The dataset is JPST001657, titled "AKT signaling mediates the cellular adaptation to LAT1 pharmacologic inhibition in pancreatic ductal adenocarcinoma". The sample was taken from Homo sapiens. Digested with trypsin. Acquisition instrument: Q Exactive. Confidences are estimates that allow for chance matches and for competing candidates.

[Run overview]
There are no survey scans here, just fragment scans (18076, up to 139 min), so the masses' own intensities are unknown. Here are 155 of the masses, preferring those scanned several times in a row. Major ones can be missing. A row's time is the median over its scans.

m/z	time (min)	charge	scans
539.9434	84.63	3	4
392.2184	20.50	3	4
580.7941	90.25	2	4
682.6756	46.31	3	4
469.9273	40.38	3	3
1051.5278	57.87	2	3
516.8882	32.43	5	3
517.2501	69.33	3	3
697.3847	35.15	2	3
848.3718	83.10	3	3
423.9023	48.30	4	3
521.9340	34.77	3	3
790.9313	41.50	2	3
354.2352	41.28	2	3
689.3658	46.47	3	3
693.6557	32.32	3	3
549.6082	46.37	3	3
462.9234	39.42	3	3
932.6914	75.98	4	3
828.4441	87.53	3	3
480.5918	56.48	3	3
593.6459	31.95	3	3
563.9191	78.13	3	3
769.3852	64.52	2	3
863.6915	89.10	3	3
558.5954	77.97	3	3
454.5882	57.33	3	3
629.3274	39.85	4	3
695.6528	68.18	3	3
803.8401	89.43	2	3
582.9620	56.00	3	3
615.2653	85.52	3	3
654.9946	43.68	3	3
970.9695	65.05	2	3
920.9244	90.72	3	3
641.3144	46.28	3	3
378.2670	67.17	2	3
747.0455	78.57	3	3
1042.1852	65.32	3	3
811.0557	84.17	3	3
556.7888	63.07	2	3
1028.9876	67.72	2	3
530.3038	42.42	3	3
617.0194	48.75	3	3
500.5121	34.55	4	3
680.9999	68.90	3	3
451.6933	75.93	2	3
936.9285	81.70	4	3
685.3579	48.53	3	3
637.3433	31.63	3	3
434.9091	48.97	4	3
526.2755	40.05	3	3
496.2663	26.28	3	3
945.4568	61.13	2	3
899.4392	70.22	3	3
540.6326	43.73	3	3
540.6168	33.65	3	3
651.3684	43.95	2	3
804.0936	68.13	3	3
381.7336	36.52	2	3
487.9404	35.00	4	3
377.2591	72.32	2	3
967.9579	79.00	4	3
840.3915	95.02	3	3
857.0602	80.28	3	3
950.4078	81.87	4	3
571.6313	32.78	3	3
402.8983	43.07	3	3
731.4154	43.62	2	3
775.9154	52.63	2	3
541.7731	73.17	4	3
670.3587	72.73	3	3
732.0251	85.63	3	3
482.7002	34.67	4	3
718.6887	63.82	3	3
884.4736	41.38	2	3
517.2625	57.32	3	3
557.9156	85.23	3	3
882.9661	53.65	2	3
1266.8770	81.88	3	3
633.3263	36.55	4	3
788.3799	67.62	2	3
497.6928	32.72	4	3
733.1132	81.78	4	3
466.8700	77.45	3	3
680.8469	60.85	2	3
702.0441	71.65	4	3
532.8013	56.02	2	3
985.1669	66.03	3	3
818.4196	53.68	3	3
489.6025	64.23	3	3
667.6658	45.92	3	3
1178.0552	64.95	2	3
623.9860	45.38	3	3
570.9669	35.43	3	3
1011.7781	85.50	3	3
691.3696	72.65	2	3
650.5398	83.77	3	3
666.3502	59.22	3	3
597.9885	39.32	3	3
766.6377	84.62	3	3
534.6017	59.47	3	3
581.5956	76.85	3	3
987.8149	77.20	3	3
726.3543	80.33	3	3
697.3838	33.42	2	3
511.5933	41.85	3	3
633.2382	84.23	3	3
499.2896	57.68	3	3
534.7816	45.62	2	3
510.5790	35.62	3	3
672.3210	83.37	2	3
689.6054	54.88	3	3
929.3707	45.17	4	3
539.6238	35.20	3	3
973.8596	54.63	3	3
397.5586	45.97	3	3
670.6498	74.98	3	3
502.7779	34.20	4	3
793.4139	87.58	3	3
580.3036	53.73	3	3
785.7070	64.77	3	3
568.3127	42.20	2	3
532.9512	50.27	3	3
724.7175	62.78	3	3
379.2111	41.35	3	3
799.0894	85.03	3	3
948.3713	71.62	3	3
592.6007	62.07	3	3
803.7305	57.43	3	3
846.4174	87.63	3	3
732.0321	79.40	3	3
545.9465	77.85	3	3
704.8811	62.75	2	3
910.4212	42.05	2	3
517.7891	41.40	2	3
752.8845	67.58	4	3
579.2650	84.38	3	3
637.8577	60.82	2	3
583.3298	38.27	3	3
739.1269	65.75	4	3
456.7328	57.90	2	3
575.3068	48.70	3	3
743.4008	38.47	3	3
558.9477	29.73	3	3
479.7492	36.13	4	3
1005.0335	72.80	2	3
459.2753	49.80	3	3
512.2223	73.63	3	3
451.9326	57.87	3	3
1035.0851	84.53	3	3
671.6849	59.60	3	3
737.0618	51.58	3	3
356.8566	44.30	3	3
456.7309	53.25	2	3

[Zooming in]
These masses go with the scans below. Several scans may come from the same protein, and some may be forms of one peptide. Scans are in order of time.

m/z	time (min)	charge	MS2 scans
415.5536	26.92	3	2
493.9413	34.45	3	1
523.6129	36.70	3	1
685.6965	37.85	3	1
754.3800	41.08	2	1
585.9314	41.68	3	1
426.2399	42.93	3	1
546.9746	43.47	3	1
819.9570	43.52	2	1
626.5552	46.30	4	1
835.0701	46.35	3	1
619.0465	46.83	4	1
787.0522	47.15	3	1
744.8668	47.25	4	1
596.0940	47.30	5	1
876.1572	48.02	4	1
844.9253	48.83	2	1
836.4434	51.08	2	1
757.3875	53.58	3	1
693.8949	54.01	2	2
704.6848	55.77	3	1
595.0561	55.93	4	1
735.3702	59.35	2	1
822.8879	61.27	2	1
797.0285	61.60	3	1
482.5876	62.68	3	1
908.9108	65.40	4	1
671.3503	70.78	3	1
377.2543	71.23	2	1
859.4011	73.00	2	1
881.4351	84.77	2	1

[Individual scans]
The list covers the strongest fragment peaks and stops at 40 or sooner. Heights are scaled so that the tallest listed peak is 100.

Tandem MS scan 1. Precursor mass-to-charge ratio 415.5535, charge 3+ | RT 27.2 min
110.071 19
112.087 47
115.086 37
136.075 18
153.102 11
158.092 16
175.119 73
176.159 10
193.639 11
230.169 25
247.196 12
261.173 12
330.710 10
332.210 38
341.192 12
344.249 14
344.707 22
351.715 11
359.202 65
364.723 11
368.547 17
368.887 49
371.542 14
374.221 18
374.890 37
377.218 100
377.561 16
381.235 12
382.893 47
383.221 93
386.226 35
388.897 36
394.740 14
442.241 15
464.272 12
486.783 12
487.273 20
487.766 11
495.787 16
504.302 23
Peaks accounted for: {"175.119": "y1 +R", "359.202": "y3 +PS", "193.639": "b1^2 +[+229.1629]-R", "158.092": "y1-NH3", "341.192": "y3-H2O", "442.241": "y4-H3PO4", "344.707": "b3-NH3^2", "394.740": "b4-H3PO4^2", "486.783": "b6-H3PO4^2", "382.893": "prec-H3PO4^3", "112.087": "imm. R-NH3", "136.075": "imm. Y", "230.169": "cleaved tag"}
Candidate sequences:
1) [+229.1629]-RYRT[+79.9663]PSR (prob. 95%)
Source protein: Peptidyl-prolyl cis-trans isomerase G (PPIG, Q13427)

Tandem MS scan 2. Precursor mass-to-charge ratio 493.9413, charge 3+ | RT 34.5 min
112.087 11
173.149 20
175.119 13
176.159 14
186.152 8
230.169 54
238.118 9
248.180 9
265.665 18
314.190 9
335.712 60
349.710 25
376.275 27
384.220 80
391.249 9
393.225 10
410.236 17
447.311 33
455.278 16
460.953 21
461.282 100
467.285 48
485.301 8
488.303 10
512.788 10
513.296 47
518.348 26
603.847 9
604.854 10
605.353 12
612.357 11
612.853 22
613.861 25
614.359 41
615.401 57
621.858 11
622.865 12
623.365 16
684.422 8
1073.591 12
Peaks accounted for: {"376.275": "y1 +K[+229.1629]", "447.311": "y2 +A", "518.348": "y3 +A", "615.401": "y4 +P", "265.665": "b3^2 +[+229.1629]-GSR", "314.190": "b4^2 +P", "349.710": "b5^2 +A", "684.422": "y5-H3PO4", "513.296": "b3-NH3", "384.220": "b6-H3PO4^2", "461.282": "prec-H3PO4^3", "112.087": "imm. R-NH3", "230.169": "cleaved tag"}
Candidate sequences:
1) [+229.1629]-GSRPAS[+79.9663]PAAK[+229.1629] (prob. 99%)
Source protein: KAT8 regulatory NSL complex subunit 3 (KANSL3, Q9P2N6)

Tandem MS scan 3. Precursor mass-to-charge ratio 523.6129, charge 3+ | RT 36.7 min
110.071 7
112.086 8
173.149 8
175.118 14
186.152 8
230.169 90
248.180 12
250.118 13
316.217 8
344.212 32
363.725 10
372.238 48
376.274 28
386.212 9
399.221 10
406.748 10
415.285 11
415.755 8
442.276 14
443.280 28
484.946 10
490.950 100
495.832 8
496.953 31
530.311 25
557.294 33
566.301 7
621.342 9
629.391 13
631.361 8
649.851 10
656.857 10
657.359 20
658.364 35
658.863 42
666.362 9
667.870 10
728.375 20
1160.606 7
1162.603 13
Peaks accounted for: {"376.274": "y1 +K[+229.1629]", "372.238": "y4^2 +PNR", "344.212": "b1 +[+229.1629]-N", "443.280": "b2 +V", "530.311": "b3 +S", "629.391": "y3-NH3", "363.725": "y4-NH3^2", "406.748": "y5-H3PO4^2", "728.375": "b5-H3PO4", "316.217": "a1", "415.285": "a2", "490.950": "prec-H3PO4^3", "112.086": "imm. R-NH3", "230.169": "cleaved tag"}
Candidate sequences:
1) [+229.1629]-NVSES[+79.9663]PNRK[+229.1629] (prob. 98%)
Source protein: Peptidyl-prolyl cis-trans isomerase G (PPIG, Q13427)

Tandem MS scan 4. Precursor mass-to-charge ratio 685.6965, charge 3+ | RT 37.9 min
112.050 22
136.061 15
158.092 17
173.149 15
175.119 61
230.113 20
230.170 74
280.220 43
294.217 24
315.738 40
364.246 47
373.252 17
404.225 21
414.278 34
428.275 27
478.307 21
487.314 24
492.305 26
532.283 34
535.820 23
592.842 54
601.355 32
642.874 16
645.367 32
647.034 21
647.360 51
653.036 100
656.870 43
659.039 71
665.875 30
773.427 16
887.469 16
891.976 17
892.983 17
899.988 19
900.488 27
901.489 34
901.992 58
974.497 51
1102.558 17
Peaks accounted for: {"175.119": "y1 +R", "404.225": "y3 +TQ", "532.283": "y4 +Q", "645.367": "y5 +I", "773.427": "y6 +Q", "887.469": "y7 +N", "974.497": "y8 +S", "1102.558": "y9 +Q", "294.217": "b1^2 +[+229.1629]-K[+229.1629]", "158.092": "y1-NH3", "364.246": "b3-H3PO4^2", "428.275": "b4-H3PO4^2", "492.305": "b5-H3PO4^2", "535.820": "b6-H3PO4^2", "592.842": "b7-H3PO4^2", "656.870": "b8-H3PO4^2", "653.036": "prec-H3PO4^3", "230.113": "QT internal", "230.170": "cleaved tag"}
Candidate sequences:
1) [+229.1629]-K[+229.1629]AS[+79.9663]QQSNQIQTQR (prob. 99%)
Source protein: CTD small phosphatase-like protein 2 (CTDSPL2, Q05D32)

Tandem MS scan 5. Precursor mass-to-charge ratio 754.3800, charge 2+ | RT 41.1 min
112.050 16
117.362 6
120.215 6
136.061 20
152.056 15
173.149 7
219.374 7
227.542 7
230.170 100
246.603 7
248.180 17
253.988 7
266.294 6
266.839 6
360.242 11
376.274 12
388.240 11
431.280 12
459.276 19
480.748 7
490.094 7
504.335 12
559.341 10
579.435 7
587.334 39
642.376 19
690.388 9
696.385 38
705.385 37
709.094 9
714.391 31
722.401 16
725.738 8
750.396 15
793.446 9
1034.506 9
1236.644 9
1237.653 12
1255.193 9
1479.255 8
Peaks accounted for: {"376.274": "y1 +K[+229.1629]", "504.335": "y2 +Q", "388.240": "b2 +[+229.1629]-GT", "459.276": "b3 +A", "587.334": "b4 +Q", "750.396": "b5 +Y", "1034.506": "b8-H3PO4", "360.242": "a2", "431.280": "a3", "559.341": "a4", "722.401": "a5", "705.385": "prec-H3PO4^2", "230.170": "cleaved tag"}
Candidate sequences:
1) [+229.1629]-GTAQYSS[+79.9663]QK[+229.1629] (prob. 75%)
2) [+229.1629]-GTAQYS[+79.9663]SQK[+229.1629] (prob. 25%)
The site of the modification is ambiguous.
Source protein: Plakophilin-2 (PKP2, Q99959)

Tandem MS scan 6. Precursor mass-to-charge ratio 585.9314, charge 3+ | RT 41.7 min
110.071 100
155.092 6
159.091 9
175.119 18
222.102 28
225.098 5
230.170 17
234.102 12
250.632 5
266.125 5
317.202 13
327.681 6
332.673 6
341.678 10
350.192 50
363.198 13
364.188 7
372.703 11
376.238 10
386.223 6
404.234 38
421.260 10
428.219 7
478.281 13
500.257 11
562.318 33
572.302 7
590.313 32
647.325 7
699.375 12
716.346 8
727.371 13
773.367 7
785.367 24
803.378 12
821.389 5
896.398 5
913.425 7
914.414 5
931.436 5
Peaks accounted for: {"175.119": "y1 +R", "363.198": "y3 +ST", "500.257": "y4 +H", "250.632": "y4^2", "647.325": "y5 +F", "317.202": "b1 +[+229.1629]-S", "404.234": "b2 +S", "590.313": "b3 +W", "727.371": "b4 +H", "364.188": "b4^2", "428.219": "b5^2 +Q", "716.346": "y6-H3PO4", "803.378": "y7-H3PO4", "931.436": "y8-H3PO4", "386.223": "b2-H2O", "572.302": "b3-H2O", "376.238": "a2", "562.318": "a3", "699.375": "a4", "225.098": "HS internal", "266.125": "HQ internal", "110.071": "imm. H", "159.091": "imm. W", "230.170": "cleaved tag"}
Candidate sequences:
1) [+229.1629]-SSWHQSS[+79.9663]FHSTR (prob. 90%)
2) [+229.1629]-SSWHQS[+79.9663]SFHSTR (prob. 10%)
The site of the modification is ambiguous.
Source protein: Plakophilin-2 (PKP2, Q99959)

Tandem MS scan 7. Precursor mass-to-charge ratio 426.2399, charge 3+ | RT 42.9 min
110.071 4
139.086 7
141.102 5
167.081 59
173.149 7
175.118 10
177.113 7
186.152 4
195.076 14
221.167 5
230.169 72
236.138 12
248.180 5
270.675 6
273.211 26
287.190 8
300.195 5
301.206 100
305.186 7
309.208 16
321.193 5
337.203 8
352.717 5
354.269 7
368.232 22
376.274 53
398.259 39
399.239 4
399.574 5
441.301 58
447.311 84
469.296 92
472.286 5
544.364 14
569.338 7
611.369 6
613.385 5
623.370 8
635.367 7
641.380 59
Peaks accounted for: {"376.274": "y1 +K[+229.1629]", "447.311": "y2 +A", "544.364": "y3 +P", "301.206": "b1 +[+229.1629]-A", "398.259": "b2 +P", "469.296": "b3 +A", "613.385": "y4-H3PO4", "635.367": "b5-H3PO4", "273.211": "a1", "441.301": "a3", "230.169": "cleaved tag"}
Candidate sequences:
1) [+229.1629]-APAPS[+79.9663]PAK[+229.1629] (prob. 95%)
Source protein: Paralemmin-1 (PALM, O75781)

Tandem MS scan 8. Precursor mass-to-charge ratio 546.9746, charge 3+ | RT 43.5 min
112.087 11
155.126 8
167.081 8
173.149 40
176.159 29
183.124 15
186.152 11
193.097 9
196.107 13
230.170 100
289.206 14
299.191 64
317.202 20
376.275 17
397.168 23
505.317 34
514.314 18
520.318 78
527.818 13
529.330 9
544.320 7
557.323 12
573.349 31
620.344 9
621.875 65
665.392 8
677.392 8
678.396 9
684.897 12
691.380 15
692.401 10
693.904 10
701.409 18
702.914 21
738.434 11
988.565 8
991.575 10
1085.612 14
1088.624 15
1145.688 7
Peaks accounted for: {"376.275": "y1 +K[+229.1629]", "505.317": "y2 +E", "620.344": "y3 +D", "691.380": "y4 +A", "1145.688": "y6 +PK[+229.1629]", "573.349": "y6^2", "621.875": "y7^2 +P", "397.168": "b1 +[+229.1629]-S[+79.9663]", "514.314": "prec-H3PO4^3", "738.434": "PPK[+229.1629]AD internal", "230.170": "cleaved tag"}
Candidate sequences:
1) [+229.1629]-S[+79.9663]PPK[+229.1629]ADEK[+229.1629] (prob. 99%)
Source protein: Peptidyl-prolyl cis-trans isomerase G (PPIG, Q13427)

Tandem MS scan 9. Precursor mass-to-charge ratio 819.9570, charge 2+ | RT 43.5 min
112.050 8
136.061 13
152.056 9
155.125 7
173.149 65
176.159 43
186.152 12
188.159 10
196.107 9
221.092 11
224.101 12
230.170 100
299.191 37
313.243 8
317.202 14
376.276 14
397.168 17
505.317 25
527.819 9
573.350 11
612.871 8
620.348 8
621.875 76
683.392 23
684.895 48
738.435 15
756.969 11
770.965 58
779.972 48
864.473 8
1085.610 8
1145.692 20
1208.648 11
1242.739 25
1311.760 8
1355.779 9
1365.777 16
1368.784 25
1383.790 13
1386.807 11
The same neutral mass as scan 8, in a different charge state and at about the same time. Recurring here: that scan's b1, y1, y2, y3, y6, y6^2 and y7^2.
Peaks accounted for: {"376.276": "y1 +K[+229.1629]", "505.317": "y2 +E", "620.348": "y3 +D", "1145.692": "y6 +PK[+229.1629]A", "573.350": "y6^2", "1242.739": "y7 +P", "621.875": "y7^2", "397.168": "b1 +[+229.1629]-S[+79.9663]", "612.871": "y7-H2O^2", "770.965": "prec-H3PO4^2", "738.435": "PPK[+229.1629]AD internal", "230.170": "cleaved tag"}
Candidate sequences:
1) [+229.1629]-S[+79.9663]PPK[+229.1629]ADEK[+229.1629] (prob. 99%)
Source protein: Peptidyl-prolyl cis-trans isomerase G (PPIG, Q13427)

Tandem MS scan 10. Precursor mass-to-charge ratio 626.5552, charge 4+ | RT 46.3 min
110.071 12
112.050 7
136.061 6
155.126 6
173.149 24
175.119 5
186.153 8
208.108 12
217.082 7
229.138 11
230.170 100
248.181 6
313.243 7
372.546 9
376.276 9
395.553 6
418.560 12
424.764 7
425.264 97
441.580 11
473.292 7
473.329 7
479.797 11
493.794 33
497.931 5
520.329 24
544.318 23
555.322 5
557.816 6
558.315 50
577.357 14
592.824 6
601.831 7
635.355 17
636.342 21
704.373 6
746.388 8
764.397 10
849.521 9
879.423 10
Peaks accounted for: {"520.329": "y3 +K[+229.1629]SG", "635.355": "y4 +D", "764.397": "y5 +E", "879.423": "y6 +D", "849.521": "b3 +[+229.1629]-K[+229.1629]FD", "425.264": "b3^2", "493.794": "b4^2 +H", "558.315": "b5^2 +E", "372.546": "b5^3", "601.831": "b6^2 +S", "746.388": "y5-H2O", "592.824": "b6-H2O^2", "636.342": "b7-H3PO4^2", "217.082": "ES internal", "473.292": "DK[+229.1629] internal", "110.071": "imm. H", "230.170": "cleaved tag"}
Candidate sequences:
1) [+229.1629]-K[+229.1629]FDHESS[+79.9663]PGTDEDK[+229.1629]SG (prob. 85%)
2) [+229.1629]-K[+229.1629]FDHES[+79.9663]SPGTDEDK[+229.1629]SG (prob. 10%)
The site of the modification is ambiguous.
Source protein: Peptidyl-prolyl cis-trans isomerase G (PPIG, Q13427)

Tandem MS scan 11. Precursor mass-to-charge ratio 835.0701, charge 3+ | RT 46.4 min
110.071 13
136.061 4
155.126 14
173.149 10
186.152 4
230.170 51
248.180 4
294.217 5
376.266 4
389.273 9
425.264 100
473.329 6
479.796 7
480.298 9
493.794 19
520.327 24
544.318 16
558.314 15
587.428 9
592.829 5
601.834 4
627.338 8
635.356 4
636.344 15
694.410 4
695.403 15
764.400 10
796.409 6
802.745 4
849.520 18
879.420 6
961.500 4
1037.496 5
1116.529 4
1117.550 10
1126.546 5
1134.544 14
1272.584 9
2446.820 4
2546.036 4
Same neutral mass as scan 10, in a different charge state and at about the same time. Recurring here: scan 10's b3^2, b4^2, b5^2, b6^2, y3, y4, y5 and y6.
Peaks accounted for: {"520.327": "y3 +K[+229.1629]SG", "635.356": "y4 +D", "764.400": "y5 +E", "879.420": "y6 +D", "1037.496": "y8 +GT", "1134.544": "y9 +P", "587.428": "b1 +[+229.1629]-K[+229.1629]", "294.217": "b1^2", "849.520": "b3 +FD", "425.264": "b3^2", "493.794": "b4^2 +H", "558.314": "b5^2 +E", "601.834": "b6^2 +S", "1116.529": "y9-H2O", "592.829": "b6-H2O^2", "636.344": "b7-H3PO4^2", "110.071": "imm. H", "230.170": "cleaved tag"}
Candidate sequences:
1) [+229.1629]-K[+229.1629]FDHESS[+79.9663]PGTDEDK[+229.1629]SG (prob. 90%)
2) [+229.1629]-K[+229.1629]FDHES[+79.9663]SPGTDEDK[+229.1629]SG (prob. 5%)
The site of the modification is ambiguous.
Source protein: Peptidyl-prolyl cis-trans isomerase G (PPIG, Q13427)

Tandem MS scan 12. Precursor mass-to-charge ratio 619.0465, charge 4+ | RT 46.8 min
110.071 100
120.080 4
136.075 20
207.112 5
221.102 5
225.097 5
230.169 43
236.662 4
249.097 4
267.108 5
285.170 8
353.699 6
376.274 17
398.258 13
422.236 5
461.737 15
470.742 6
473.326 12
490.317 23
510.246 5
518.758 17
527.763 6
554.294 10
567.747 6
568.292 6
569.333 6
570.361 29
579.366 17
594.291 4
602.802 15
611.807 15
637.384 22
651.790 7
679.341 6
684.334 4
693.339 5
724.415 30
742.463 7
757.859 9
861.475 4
Peaks accounted for: {"376.274": "y1 +K[+229.1629]", "490.317": "y2 +N", "637.384": "y3 +F", "724.415": "y4 +S", "861.475": "y5 +H", "567.747": "b7^2", "422.236": "y5-H2O^2", "569.333": "b3-H3PO4", "285.170": "b3-H3PO4^2", "353.699": "b4-H3PO4^2", "461.737": "b6-H3PO4^2", "518.758": "b7-H3PO4^2", "568.292": "b8-H3PO4^2", "611.807": "b9-H3PO4^2", "651.790": "b9-H2O^2", "693.339": "b10-H3PO4^2", "757.859": "b11-H3PO4^2", "225.097": "HS internal", "249.097": "EH-H2O internal", "267.108": "EH internal", "110.071": "imm. H", "120.080": "imm. F", "136.075": "imm. Y", "230.169": "cleaved tag"}
Candidate sequences:
1) [+229.1629]-RNS[+79.9663]HTDNVSYEHSFNK[+229.1629] (prob. 99%)
Source protein: Adhesion G-protein coupled receptor G6 (ADGRG6, Q86SQ4)

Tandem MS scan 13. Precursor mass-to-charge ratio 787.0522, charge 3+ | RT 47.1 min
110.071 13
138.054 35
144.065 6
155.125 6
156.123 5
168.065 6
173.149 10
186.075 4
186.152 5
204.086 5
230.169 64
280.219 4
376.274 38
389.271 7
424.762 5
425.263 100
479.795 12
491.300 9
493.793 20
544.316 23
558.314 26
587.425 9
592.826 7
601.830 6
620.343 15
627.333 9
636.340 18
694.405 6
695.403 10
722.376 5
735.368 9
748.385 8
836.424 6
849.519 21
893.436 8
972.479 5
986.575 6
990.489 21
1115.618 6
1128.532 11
Compared with scan 11, the neutral mass is about 144.05 Da lighter. The peaks in common include that scan's b1, b3, b3^2, b4^2, b5^2 and b6^2. Shifted by that mass: that scan's y3 to 376.274 (y1 here), y4 to 491.300 (y2 here), y5 to 620.343 (y3 here), y6 to 735.368 (y4 here), y8 to 893.436 (y6 here).
Peaks accounted for: {"376.274": "y1 +K[+229.1629]", "491.300": "y2 +D", "620.343": "y3 +E", "735.368": "y4 +D", "836.424": "y5 +T", "893.436": "y6 +G", "990.489": "y7 +P", "587.425": "b1 +[+229.1629]-K[+229.1629]", "849.519": "b3 +FD", "425.263": "b3^2", "986.575": "b4 +H", "493.793": "b4^2", "1115.618": "b5 +E", "558.314": "b5^2", "601.830": "b6^2 +S", "972.479": "y7-H2O", "592.826": "b6-H2O^2", "636.340": "b7-H3PO4^2", "110.071": "imm. H", "230.169": "cleaved tag"}
Candidate sequences:
1) [+229.1629]-K[+229.1629]FDHESS[+79.9663]PGTDEDK[+229.1629] (prob. 90%)
2) [+229.1629]-K[+229.1629]FDHES[+79.9663]SPGTDEDK[+229.1629] (prob. 10%)
The site of the modification is ambiguous.
Source protein: Peptidyl-prolyl cis-trans isomerase G (PPIG, Q13427)

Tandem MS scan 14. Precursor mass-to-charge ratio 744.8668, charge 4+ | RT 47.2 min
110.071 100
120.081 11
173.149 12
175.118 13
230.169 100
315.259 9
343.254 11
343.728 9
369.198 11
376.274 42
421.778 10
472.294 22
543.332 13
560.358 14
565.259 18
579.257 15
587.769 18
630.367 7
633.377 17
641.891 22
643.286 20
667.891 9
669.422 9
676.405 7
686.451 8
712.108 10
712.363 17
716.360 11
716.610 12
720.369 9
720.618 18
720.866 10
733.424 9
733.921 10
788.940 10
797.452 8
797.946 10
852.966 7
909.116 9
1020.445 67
Peaks accounted for: {"376.274": "y1 +K[+229.1629]", "686.451": "y4 +PGR", "343.728": "y4^2", "421.778": "y5^2 +R", "641.891": "y9^2", "343.254": "b1 +[+229.1629]-L", "472.294": "b2 +E", "543.332": "b3 +A", "630.367": "b4 +S", "1020.445": "b7 +DC[+57.0215]D", "579.257": "b8^2 +H", "643.286": "b9^2 +Q", "669.422": "y4-NH3", "633.377": "y9-NH3^2", "676.405": "y10-H3PO4^2", "733.424": "y11-H3PO4^2", "797.452": "y12-H3PO4^2", "315.259": "a1", "720.369": "prec-H3PO4^4", "110.071": "imm. H", "230.169": "cleaved tag", "720.618": "prec-H3PO4^4+i", "720.866": "prec-H3PO4^4+2i", "733.921": "y11-H3PO4^2+i"}
Candidate sequences:
1) [+229.1629]-LEASDC[+57.0215]DHQQNS[+79.9663]PTLERPGRK[+229.1629] (prob. 98%)
Source protein: Nicotinamide/nicotinic acid mononucleotide adenylyltransferase 1 (NMNAT1, Q9HAN9)

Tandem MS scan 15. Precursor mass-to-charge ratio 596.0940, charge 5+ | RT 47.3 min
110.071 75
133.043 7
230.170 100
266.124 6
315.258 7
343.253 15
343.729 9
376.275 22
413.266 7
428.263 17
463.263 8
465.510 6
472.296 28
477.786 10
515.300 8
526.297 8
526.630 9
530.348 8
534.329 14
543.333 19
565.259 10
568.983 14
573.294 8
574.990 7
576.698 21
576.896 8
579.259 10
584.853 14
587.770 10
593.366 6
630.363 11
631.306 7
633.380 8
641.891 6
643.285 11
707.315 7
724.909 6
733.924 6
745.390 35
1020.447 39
Same neutral mass as scan 14, in a different charge state and at about the same time. Recurring here: scan 14's b3, b4, b7, b8^2, b9^2, y1, y4^2 and y9^2.
Peaks accounted for: {"376.275": "y1 +K[+229.1629]", "343.729": "y4^2 +PGR", "593.366": "y8^2", "641.891": "y9^2 +P", "428.263": "y9^3", "343.253": "b1 +[+229.1629]-L", "472.296": "b2 +E", "543.333": "b3 +A", "630.363": "b4 +S", "745.390": "b5 +D", "1020.447": "b7 +C[+57.0215]D", "579.259": "b8^2 +H", "643.285": "b9^2 +Q", "707.315": "b10^2 +Q", "413.266": "y5-NH3^2", "477.786": "y6-NH3^2", "534.329": "y7-NH3^2", "584.853": "y8-NH3^2", "633.380": "y9-NH3^2", "315.258": "a1", "266.124": "HQ internal", "110.071": "imm. H", "133.043": "imm. C(cam)", "230.170": "cleaved tag"}
Candidate sequences:
1) [+229.1629]-LEASDC[+57.0215]DHQQNS[+79.9663]PTLERPGRK[+229.1629] (prob. 99%)
Source protein: Nicotinamide/nicotinic acid mononucleotide adenylyltransferase 1 (NMNAT1, Q9HAN9)

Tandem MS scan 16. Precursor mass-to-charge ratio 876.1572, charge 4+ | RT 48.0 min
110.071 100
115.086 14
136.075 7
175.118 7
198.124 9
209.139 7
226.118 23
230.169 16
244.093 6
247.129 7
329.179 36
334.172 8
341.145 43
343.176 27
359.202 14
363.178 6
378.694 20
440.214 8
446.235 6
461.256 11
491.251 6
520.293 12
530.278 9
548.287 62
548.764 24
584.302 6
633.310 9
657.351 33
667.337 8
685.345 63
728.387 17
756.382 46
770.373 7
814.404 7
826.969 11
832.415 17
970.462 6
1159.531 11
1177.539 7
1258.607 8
Peaks accounted for: {"175.118": "y1 +R", "359.202": "y3 +PS", "446.235": "y4 +S", "832.415": "y8", "461.256": "b3 +[+229.1629]-SGS", "548.287": "b4 +S", "685.345": "b5 +H", "343.176": "b5^2", "756.382": "b6 +A", "378.694": "b6^2", "491.251": "b8^2 +PQ", "548.764": "b9^2 +D", "814.404": "y8-H2O", "1159.531": "y12-H3PO4", "1258.607": "y13-H3PO4", "530.278": "b4-H2O", "667.337": "b5-H2O", "334.172": "b5-H2O^2", "520.293": "a4", "657.351": "a5", "728.387": "a6", "198.124": "PQ-CO internal", "226.118": "PQ internal", "244.093": "QD internal", "341.145": "PQD internal", "363.178": "PQH internal", "440.214": "PQDV internal", "110.071": "imm. H", "136.075": "imm. Y", "230.169": "cleaved tag"}
Candidate sequences:
1) [+229.1629]-SGSSHAPQDVSLSYPQHHVGNSS[+79.9663]PTSTSPSR isolated at M+1 (prob. 75%)
2) [+229.1629]-SGSSHAPQDVSLSYPQHHVGNS[+79.9663]SPTSTSPSR isolated at M+1 (prob. 10%)
3) none of these (prob. 15%)
The site of the modification is ambiguous.
Source protein: RNA-binding protein 7 (RBM7, Q9Y580)

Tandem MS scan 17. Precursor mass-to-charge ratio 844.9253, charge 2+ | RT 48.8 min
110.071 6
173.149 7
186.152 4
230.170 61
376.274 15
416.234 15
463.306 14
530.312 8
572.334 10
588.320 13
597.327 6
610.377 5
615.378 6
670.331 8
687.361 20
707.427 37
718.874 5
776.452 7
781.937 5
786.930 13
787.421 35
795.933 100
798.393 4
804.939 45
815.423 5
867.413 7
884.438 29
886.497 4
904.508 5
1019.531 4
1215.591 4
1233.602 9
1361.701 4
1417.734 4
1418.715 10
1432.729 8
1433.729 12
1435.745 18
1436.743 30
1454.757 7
Peaks accounted for: {"376.274": "y1 +K[+229.1629]", "463.306": "y2 +S", "610.377": "y3 +F", "707.427": "y4 +P", "416.234": "b2 +[+229.1629]-AD", "572.334": "b3 +R", "687.361": "b4 +D", "815.423": "b5 +Q", "776.452": "y5-H3PO4", "904.508": "y6-H3PO4", "1019.531": "y7-H3PO4", "588.320": "y8-H3PO4^2", "670.331": "b4-NH3", "798.393": "b5-NH3", "884.438": "b6-H3PO4", "1215.591": "b9-H3PO4", "787.421": "a5", "795.933": "prec-H3PO4^2", "230.170": "cleaved tag"}
Candidate sequences:
1) [+229.1629]-ADRDQS[+79.9663]PFSK[+229.1629] (prob. 99%)
Source protein: Peptidyl-prolyl cis-trans isomerase G (PPIG, Q13427)

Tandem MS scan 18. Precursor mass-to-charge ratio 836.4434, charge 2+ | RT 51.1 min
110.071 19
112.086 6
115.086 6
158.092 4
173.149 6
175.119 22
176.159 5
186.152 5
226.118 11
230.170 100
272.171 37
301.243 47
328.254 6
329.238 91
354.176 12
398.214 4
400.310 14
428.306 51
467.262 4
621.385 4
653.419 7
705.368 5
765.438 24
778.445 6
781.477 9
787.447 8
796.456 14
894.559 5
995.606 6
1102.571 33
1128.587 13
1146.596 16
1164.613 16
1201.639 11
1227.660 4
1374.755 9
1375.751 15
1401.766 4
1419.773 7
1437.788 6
Peaks accounted for: {"175.119": "y1 +R", "272.171": "y2 +P", "329.238": "b1 +[+229.1629]-V", "428.306": "b2 +V", "653.419": "b4 +PQ", "781.477": "b5 +Q", "894.559": "b6 +I", "995.606": "b7 +T", "158.092": "y1-NH3", "1146.596": "y10-H3PO4", "301.243": "a1", "400.310": "a2", "787.447": "prec-H3PO4^2", "226.118": "PQ internal", "354.176": "PQQ internal", "467.262": "PQQI internal", "705.368": "PQQITH internal", "110.071": "imm. H", "112.086": "imm. R-NH3", "230.170": "cleaved tag"}
Candidate sequences:
1) [+229.1629]-VVPQQITHTS[+79.9663]PR (prob. 95%)
2) [+229.1629]-VVPQQITHT[+79.9663]SPR (prob. 5%)
The site of the modification is ambiguous.
Source protein: Histone deacetylase complex subunit SAP130 (SAP130, Q9H0E3)

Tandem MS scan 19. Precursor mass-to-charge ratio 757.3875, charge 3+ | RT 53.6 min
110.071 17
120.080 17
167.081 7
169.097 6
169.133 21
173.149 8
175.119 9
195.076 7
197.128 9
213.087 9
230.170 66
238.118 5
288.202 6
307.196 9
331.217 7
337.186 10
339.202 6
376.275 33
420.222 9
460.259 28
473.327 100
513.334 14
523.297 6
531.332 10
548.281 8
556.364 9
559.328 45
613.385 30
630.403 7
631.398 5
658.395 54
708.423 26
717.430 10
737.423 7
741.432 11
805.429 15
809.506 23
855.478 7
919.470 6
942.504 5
Peaks accounted for: {"376.275": "y1 +K[+229.1629]", "473.327": "y2 +P", "331.217": "b1 +[+229.1629]-T", "460.259": "b2 +E", "559.328": "b3 +V", "658.395": "b4 +V", "805.429": "b5 +M[+15.9949]", "919.470": "b6 +N", "556.364": "y3-H3PO4", "613.385": "y4-H3PO4", "307.196": "y4-H3PO4^2", "809.506": "y6-H3PO4", "741.432": "b5-CH4SO", "855.478": "b6-CH4SO", "942.504": "b7-CH4SO", "531.332": "a3", "630.403": "a4", "169.133": "PV-CO internal", "197.128": "PV internal", "230.170": "cleaved tag"}
Candidate sequences:
1) [+229.1629]-TEVVM[+15.9949]NSQQTPVGT[+79.9663]PK[+229.1629] (prob. 95%)
Source protein: Paralemmin-1 (PALM, O75781)

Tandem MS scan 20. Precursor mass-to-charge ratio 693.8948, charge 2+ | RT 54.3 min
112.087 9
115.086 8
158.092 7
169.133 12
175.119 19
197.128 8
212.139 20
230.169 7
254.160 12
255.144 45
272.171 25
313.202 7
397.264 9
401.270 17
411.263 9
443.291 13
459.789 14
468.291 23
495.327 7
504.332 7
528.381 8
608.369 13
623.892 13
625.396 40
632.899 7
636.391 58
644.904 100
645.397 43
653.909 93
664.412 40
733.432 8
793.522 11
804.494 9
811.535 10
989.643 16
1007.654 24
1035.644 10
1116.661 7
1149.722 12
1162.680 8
Peaks accounted for: {"175.119": "y1 +R", "272.171": "y2 +P", "468.291": "y4 +PV", "664.412": "y6 +PV", "443.291": "b2 +[+229.1629]-GR", "158.092": "y1-NH3", "254.160": "y2-H2O", "255.144": "y2-NH3", "733.432": "y7-H3PO4", "625.396": "b4-H3PO4", "411.263": "b6-H3PO4^2", "459.789": "b7-H3PO4^2", "528.381": "a3", "644.904": "prec-H3PO4^2", "169.133": "PV-CO internal", "197.128": "PV internal", "112.087": "imm. R-NH3", "230.169": "cleaved tag"}
Candidate sequences:
1) [+229.1629]-GRLS[+79.9663]PVPVPR (prob. 99%)
Source protein: Isoform 1 of RNA-binding protein Raly (RALY, Q9UKM9-2) (or a close relative)

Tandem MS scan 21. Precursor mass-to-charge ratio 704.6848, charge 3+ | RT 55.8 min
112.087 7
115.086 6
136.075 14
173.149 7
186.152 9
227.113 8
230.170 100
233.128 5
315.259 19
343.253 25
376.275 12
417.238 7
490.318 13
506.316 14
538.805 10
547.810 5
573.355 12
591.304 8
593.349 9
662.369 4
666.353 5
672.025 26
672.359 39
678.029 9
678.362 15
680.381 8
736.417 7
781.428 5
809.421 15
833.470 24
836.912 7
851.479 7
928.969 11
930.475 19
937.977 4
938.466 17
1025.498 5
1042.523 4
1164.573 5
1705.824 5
Peaks accounted for: {"376.275": "y1 +K[+229.1629]", "490.318": "y2 +N", "343.253": "b1 +[+229.1629]-L", "506.316": "b2 +Y", "593.349": "b3 +S", "680.381": "b4 +S", "809.421": "b5 +E", "938.466": "b6 +E", "1025.498": "b7 +S", "591.304": "b8^2 +R", "573.355": "y3-H3PO4", "736.417": "y4-H3PO4", "833.470": "y5-H3PO4", "417.238": "y5-H3PO4^2", "538.805": "y7-H3PO4^2", "662.369": "b4-H2O", "1164.573": "b8-NH3", "315.259": "a1", "781.428": "a5", "672.025": "prec-H3PO4^3", "112.087": "imm. R-NH3", "136.075": "imm. Y", "230.170": "cleaved tag", "672.359": "prec-H3PO4^3+i"}
Candidate sequences:
1) [+229.1629]-LYSSEESRPYT[+79.9663]NK[+229.1629] (prob. 99%)
Source protein: Cyclin-dependent kinase 13 (CDK13, Q14004)

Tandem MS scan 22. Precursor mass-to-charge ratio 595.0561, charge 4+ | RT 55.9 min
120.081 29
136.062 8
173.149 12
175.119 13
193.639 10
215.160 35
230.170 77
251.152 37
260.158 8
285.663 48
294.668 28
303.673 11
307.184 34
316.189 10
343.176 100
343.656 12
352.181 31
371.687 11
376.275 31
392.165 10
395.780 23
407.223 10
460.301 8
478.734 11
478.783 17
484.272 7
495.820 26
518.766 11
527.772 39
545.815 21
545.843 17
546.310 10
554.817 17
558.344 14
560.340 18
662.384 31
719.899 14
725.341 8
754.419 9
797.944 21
Peaks accounted for: {"376.275": "y1 +K[+229.1629]", "395.780": "y3^2 +GK[+229.1629]", "460.301": "y4^2 +E", "495.820": "y5^2 +A", "560.340": "y6^2 +E", "662.384": "y8^2 +GF", "719.899": "y9^2 +D", "797.944": "y11^2 +GV", "193.639": "b1^2 +[+229.1629]-R", "251.152": "b2^2 +D", "392.165": "b4^2 +S[+79.9663]D", "484.272": "b2-NH3", "285.663": "b3-H3PO4^2", "343.176": "b4-H3PO4^2", "371.687": "b5-H3PO4^2", "478.734": "b7-H3PO4^2", "120.081": "imm. F", "230.170": "cleaved tag"}
Candidate sequences:
1) [+229.1629]-RDS[+79.9663]DGVDGFEAEGK[+229.1629]K[+229.1629] (prob. 99%)
Source protein: Zinc finger RNA-binding protein (ZFR, Q96KR1)

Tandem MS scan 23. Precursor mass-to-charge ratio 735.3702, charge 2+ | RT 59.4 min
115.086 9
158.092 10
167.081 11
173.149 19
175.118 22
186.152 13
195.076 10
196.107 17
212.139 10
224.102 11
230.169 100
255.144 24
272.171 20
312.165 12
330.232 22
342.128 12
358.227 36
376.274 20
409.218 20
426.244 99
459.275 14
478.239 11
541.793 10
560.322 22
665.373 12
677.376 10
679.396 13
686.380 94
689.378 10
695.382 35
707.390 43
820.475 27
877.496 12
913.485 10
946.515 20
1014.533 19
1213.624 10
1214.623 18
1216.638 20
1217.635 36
Peaks accounted for: {"175.118": "y1 +R", "272.171": "y2 +P", "426.244": "y4 +PG", "358.227": "b1 +[+229.1629]-Q", "459.275": "b2 +T", "560.322": "b3 +T", "707.390": "b4 +F", "820.475": "b5 +L", "877.496": "b6 +G", "158.092": "y1-NH3", "255.144": "y2-NH3", "312.165": "y3-NH3", "409.218": "y4-NH3", "665.373": "y7-H3PO4", "913.485": "y9-H3PO4", "1014.533": "y10-H3PO4", "689.378": "b4-H2O", "946.515": "b7-H3PO4", "330.232": "a1", "679.396": "a4", "686.380": "prec-H3PO4^2", "230.169": "cleaved tag"}
Candidate sequences:
1) [+229.1629]-QTTFLGS[+79.9663]PGPR (prob. 99%)
Source protein: Oxysterol-binding protein-related protein 5 (OSBPL5, Q9H0X9)

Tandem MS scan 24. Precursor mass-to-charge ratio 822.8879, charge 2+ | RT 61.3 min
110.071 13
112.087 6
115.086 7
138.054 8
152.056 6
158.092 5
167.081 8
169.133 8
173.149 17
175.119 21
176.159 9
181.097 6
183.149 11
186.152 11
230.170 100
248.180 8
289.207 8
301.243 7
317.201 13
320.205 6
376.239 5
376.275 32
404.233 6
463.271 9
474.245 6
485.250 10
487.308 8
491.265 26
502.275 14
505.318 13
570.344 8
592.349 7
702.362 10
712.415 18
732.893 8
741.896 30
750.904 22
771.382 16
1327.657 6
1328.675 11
Peaks accounted for: {"175.119": "y1 +R", "317.201": "b1 +[+229.1629]-S", "404.233": "b2 +S", "491.265": "b3 +S", "702.362": "b5 +PN", "158.092": "y1-NH3", "502.275": "y4-CH4SO", "712.415": "y6-CH4SO", "771.382": "b6-H3PO4", "289.207": "a1", "376.239": "a2", "463.271": "a3", "112.087": "imm. R-NH3", "230.170": "cleaved tag"}
Candidate sequences:
1) [+229.1629]-SSSPNS[+79.9663]PLPM[+15.9949]FR (prob. 99%)
Source protein: C-myc promoter-binding protein (DENND4A, Q7Z401)

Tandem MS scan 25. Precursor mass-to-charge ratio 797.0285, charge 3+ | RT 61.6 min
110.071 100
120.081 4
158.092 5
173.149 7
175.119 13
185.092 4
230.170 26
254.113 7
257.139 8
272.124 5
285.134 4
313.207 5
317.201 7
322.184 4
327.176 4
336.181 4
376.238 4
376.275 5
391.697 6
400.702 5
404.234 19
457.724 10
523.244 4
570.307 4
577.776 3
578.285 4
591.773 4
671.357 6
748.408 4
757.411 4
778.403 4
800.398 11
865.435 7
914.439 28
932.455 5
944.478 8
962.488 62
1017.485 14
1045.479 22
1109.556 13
Peaks accounted for: {"175.119": "y1 +R", "578.285": "y5", "778.403": "y7 +SI", "865.435": "y8 +S", "962.488": "y9 +P", "1109.556": "y10 +F", "317.201": "b1 +[+229.1629]-S", "404.234": "b2 +S", "158.092": "y1-NH3", "944.478": "y9-H2O", "570.307": "b4-H3PO4", "671.357": "b5-H3PO4", "800.398": "b6-H3PO4", "914.439": "b7-H3PO4", "1045.479": "b8-H3PO4", "591.773": "b9-H3PO4^2", "376.238": "a2", "185.092": "SP internal", "254.113": "PSS-H2O internal", "257.139": "HF-CO internal", "272.124": "PSS internal", "285.134": "HF internal", "110.071": "imm. H", "120.081": "imm. F", "230.170": "cleaved tag"}
Candidate sequences:
1) [+229.1629]-SSPS[+79.9663]TENMHFPSSISSQTR (prob. 70%)
2) [+229.1629]-SSPST[+79.9663]ENMHFPSSISSQTR (prob. 25%)
The site of the modification is ambiguous.
Source protein: C-myc promoter-binding protein (DENND4A, Q7Z401)

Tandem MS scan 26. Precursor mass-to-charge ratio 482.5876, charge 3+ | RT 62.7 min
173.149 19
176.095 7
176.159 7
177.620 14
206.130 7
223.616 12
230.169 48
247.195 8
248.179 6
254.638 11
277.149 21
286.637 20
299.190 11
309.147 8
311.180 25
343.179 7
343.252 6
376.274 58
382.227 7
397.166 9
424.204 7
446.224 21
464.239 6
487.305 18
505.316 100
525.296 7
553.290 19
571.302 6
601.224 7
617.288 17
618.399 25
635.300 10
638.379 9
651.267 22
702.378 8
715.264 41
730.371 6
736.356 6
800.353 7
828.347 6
Peaks accounted for: {"376.274": "y1 +K[+229.1629]", "505.316": "y2 +E", "618.399": "y3 +L", "525.296": "y7^2", "397.166": "b1 +[+229.1629]-S[+79.9663]", "601.224": "b3 +M[+15.9949]G", "715.264": "b4 +N", "828.347": "b5 +L", "487.305": "y2-H2O", "446.224": "b2-H3PO4", "617.288": "b4-H3PO4", "651.267": "b4-CH4SO", "730.371": "b5-H3PO4", "800.353": "a5", "230.169": "cleaved tag"}
Candidate sequences:
1) [+229.1629]-S[+79.9663]M[+15.9949]GNLLEK[+229.1629] (prob. 99%)
Source protein: Plakophilin-2 (PKP2, Q99959)

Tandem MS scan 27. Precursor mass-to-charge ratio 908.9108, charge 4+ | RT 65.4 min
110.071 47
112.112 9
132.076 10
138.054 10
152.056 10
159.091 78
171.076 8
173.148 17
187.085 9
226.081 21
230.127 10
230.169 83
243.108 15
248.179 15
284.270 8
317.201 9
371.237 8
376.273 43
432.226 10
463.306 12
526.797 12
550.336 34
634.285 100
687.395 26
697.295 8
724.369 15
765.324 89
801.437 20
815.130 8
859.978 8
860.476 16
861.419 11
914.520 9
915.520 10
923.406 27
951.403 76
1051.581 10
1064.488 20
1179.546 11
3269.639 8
Peaks accounted for: {"376.273": "y1 +K[+229.1629]", "463.306": "y2 +S", "550.336": "y3 +S", "687.395": "y4 +H", "801.437": "y5 +N", "914.520": "y6 +L", "1051.581": "y7 +H", "317.201": "b1 +[+229.1629]-S", "432.226": "b2 +D", "634.285": "b4 +SD", "765.324": "b5 +M", "951.403": "b6 +W", "1064.488": "b7 +I", "923.406": "a6", "243.108": "NQ internal", "110.071": "imm. H", "159.091": "imm. W", "230.169": "cleaved tag", "915.520": "y6+i"}
Candidate sequences:
1) [+229.1629]-SDSDMWINQS[+79.9663]SSLDSSTSSQEHLNHSSK[+229.1629] (prob. 15%)
2) [+229.1629]-SDSDMWINQSS[+79.9663]SLDSSTSSQEHLNHSSK[+229.1629] (prob. 15%)
3) [+229.1629]-SDSDMWINQSSS[+79.9663]LDSSTSSQEHLNHSSK[+229.1629] (prob. 10%)
4) [+229.1629]-SDSDMWINQSSSLDS[+79.9663]STSSQEHLNHSSK[+229.1629] (prob. 10%)
5) none of these (prob. 50%)
The site of the modification is ambiguous.
Source protein: Afadin (AFDN, P55196), if the peptide is right

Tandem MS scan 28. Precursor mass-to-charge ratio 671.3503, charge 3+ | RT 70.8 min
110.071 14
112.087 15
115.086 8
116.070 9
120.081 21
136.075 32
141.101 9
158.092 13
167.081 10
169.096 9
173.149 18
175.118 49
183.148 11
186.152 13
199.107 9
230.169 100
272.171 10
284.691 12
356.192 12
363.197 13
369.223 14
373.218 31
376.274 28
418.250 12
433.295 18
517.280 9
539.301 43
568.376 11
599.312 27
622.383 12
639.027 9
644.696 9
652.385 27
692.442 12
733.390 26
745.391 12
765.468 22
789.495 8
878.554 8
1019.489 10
Peaks accounted for: {"175.118": "y1 +R", "272.171": "y2 +P", "369.223": "y3 +P", "692.442": "y6 +PLL", "789.495": "y7 +P", "418.250": "b2 +[+229.1629]-TS", "733.390": "b5 +ISD", "158.092": "y1-NH3", "112.087": "imm. R-NH3", "230.169": "cleaved tag"}
Candidate sequences:
1) [+229.1629]-TSISDPPES[+79.9663]PPLLPPR (prob. 90%)
Source protein: Son of sevenless homolog 1 (SOS1, Q07889)

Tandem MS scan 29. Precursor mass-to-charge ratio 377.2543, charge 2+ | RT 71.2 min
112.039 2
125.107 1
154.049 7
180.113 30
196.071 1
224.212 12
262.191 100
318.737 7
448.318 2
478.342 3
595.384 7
Peaks accounted for: -
Candidate sequences: unknown

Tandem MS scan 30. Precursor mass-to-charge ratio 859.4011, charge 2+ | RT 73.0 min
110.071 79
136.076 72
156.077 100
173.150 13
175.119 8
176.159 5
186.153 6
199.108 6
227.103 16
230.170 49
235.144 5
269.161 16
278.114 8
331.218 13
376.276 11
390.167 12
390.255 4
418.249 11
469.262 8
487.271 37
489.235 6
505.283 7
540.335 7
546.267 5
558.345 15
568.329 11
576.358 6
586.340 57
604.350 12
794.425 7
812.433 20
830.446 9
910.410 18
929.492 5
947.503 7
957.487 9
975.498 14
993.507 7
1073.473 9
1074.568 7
Peaks accounted for: {"156.077": "y1 +H", "269.161": "y2 +L", "546.267": "y4 +YN", "331.218": "b1 +[+229.1629]-T", "418.249": "b2 +S", "910.410": "b6", "1073.473": "b7 +Y", "487.271": "b3-H3PO4", "586.340": "b4-H3PO4", "812.433": "b6-H3PO4", "975.498": "b7-H3PO4", "1074.568": "b8-H3PO4", "390.255": "a2", "199.108": "PE-CO internal", "227.103": "PE internal", "278.114": "YN internal", "390.167": "PEY internal", "489.235": "VPEY internal", "110.071": "imm. H", "136.076": "imm. Y", "230.170": "cleaved tag"}
Candidate sequences:
1) [+229.1629]-TSS[+79.9663]VPEYVYNLH (prob. 95%)
Source protein: Plakophilin-2 (PKP2, Q99959)

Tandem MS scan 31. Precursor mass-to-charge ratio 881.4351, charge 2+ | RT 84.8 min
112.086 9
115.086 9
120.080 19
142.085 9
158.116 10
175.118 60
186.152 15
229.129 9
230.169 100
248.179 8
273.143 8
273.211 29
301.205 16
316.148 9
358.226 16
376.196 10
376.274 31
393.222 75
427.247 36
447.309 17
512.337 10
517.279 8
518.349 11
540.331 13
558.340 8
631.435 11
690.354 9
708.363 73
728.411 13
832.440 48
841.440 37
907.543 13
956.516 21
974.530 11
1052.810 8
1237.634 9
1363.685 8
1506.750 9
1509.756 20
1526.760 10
Peaks accounted for: {"175.118": "y1 +R", "393.222": "y3 +FA", "708.363": "y6 +SLD", "1237.634": "y11", "301.205": "b1 +[+229.1629]-A", "358.226": "b2 +G", "229.129": "y2-NH3", "376.196": "y3-NH3", "690.354": "y6-H2O", "1363.685": "y13-H3PO4", "427.247": "b3-H3PO4", "540.331": "b4-H3PO4", "728.411": "b6-H3PO4", "956.516": "b8-H3PO4", "273.211": "a1", "832.440": "prec-H3PO4^2", "316.148": "LDS internal", "112.086": "imm. R-NH3", "120.080": "imm. F", "230.169": "cleaved tag"}
Candidate sequences:
1) [+229.1629]-AGS[+79.9663]ISTLDSLDFAR (prob. 95%)
Source protein: RAB11-binding protein RELCH (RELCH, Q9P260)

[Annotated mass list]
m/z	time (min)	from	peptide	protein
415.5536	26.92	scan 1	[+229.1629]-RYRT[+79.9663]PSR	PPIG
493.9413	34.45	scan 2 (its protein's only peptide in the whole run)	[+229.1629]-GSRPAS[+79.9663]PAAK[+229.1629]	KANSL3 (rests on one peptide)
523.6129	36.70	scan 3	[+229.1629]-NVSES[+79.9663]PNRK[+229.1629]	PPIG
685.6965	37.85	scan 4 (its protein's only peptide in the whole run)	[+229.1629]-K[+229.1629]AS[+79.9663]QQSNQIQTQR	CTDSPL2 (rests on one peptide)
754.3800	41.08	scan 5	[+229.1629]-GTAQYSS[+79.9663]QK[+229.1629] (site uncertain)	PKP2
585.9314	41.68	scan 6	[+229.1629]-SSWHQSS[+79.9663]FHSTR (site uncertain)	PKP2
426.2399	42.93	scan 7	[+229.1629]-APAPS[+79.9663]PAK[+229.1629]	PALM
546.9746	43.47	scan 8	[+229.1629]-S[+79.9663]PPK[+229.1629]ADEK[+229.1629]	PPIG
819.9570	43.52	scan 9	[+229.1629]-S[+79.9663]PPK[+229.1629]ADEK[+229.1629]	PPIG
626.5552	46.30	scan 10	[+229.1629]-K[+229.1629]FDHESS[+79.9663]PGTDEDK[+229.1629]SG (site uncertain)	PPIG
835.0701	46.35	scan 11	[+229.1629]-K[+229.1629]FDHESS[+79.9663]PGTDEDK[+229.1629]SG (site uncertain)	PPIG
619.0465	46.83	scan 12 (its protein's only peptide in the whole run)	[+229.1629]-RNS[+79.9663]HTDNVSYEHSFNK[+229.1629]	ADGRG6 (rests on one peptide)
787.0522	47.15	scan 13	[+229.1629]-K[+229.1629]FDHESS[+79.9663]PGTDEDK[+229.1629] (site uncertain)	PPIG
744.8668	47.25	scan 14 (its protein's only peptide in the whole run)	[+229.1629]-LEASDC[+57.0215]DHQQNS[+79.9663]PTLERPGRK[+229.1629]	NMNAT1 (rests on one peptide)
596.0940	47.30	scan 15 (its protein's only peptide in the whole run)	[+229.1629]-LEASDC[+57.0215]DHQQNS[+79.9663]PTLERPGRK[+229.1629]	NMNAT1 (rests on one peptide)
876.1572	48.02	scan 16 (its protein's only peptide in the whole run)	[+229.1629]-SGSSHAPQDVSLSYPQHHVGNSS[+79.9663]PTSTSPSR isolated at M+1 (site uncertain)	RBM7 (rests on one peptide)
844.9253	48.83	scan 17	[+229.1629]-ADRDQS[+79.9663]PFSK[+229.1629]	PPIG
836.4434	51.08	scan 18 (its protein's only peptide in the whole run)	[+229.1629]-VVPQQITHTS[+79.9663]PR (site uncertain)	SAP130 (rests on one peptide)
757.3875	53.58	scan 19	[+229.1629]-TEVVM[+15.9949]NSQQTPVGT[+79.9663]PK[+229.1629]	PALM
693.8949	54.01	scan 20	[+229.1629]-GRLS[+79.9663]PVPVPR	RALY (or a close relative)
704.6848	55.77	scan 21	[+229.1629]-LYSSEESRPYT[+79.9663]NK[+229.1629]	CDK13
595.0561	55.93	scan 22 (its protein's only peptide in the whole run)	[+229.1629]-RDS[+79.9663]DGVDGFEAEGK[+229.1629]K[+229.1629]	ZFR (rests on one peptide)
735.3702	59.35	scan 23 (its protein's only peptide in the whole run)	[+229.1629]-QTTFLGS[+79.9663]PGPR	OSBPL5 (rests on one peptide)
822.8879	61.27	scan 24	[+229.1629]-SSSPNS[+79.9663]PLPM[+15.9949]FR	DENND4A
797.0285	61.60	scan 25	[+229.1629]-SSPS[+79.9663]TENMHFPSSISSQTR (site uncertain)	DENND4A
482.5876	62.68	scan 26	[+229.1629]-S[+79.9663]M[+15.9949]GNLLEK[+229.1629]	PKP2
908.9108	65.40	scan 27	[+229.1629]-SDSDMWINQS[+79.9663]SSLDSSTSSQEHLNHSSK[+229.1629] (only a guess)	AFDN, if the peptide is right
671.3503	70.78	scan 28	[+229.1629]-TSISDPPES[+79.9663]PPLLPPR	SOS1
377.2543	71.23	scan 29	unknown	-
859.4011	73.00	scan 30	[+229.1629]-TSS[+79.9663]VPEYVYNLH	PKP2
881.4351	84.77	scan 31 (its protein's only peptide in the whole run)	[+229.1629]-AGS[+79.9663]ISTLDSLDFAR	RELCH (rests on one peptide)

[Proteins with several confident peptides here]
- Scans 1, 3, 8, 9, 10, 11, 13 and 17: 6 peptides of Peptidyl-prolyl cis-trans isomerase G (PPIG, Q13427). These scans cover residues 290-297, 340-346, 411-419, 682-691 and 739-754 of its 754 residues.
- Scans 5, 6, 26 and 30: 4 peptides of Plakophilin-2 (PKP2, Q99959). These scans cover residues 80-91, 126-134, 251-258 and 288-299 of its 881 residues.
- Scans 7 and 19: 2 peptides of Paralemmin-1 (PALM, O75781). These scans cover residues 120-127 and 132-147 of its 387 residues.
- Scans 24 and 25: 2 peptides of C-myc promoter-binding protein (DENND4A, Q7Z401). These scans cover residues 726-737 and 1508-1526 of its 1863 residues.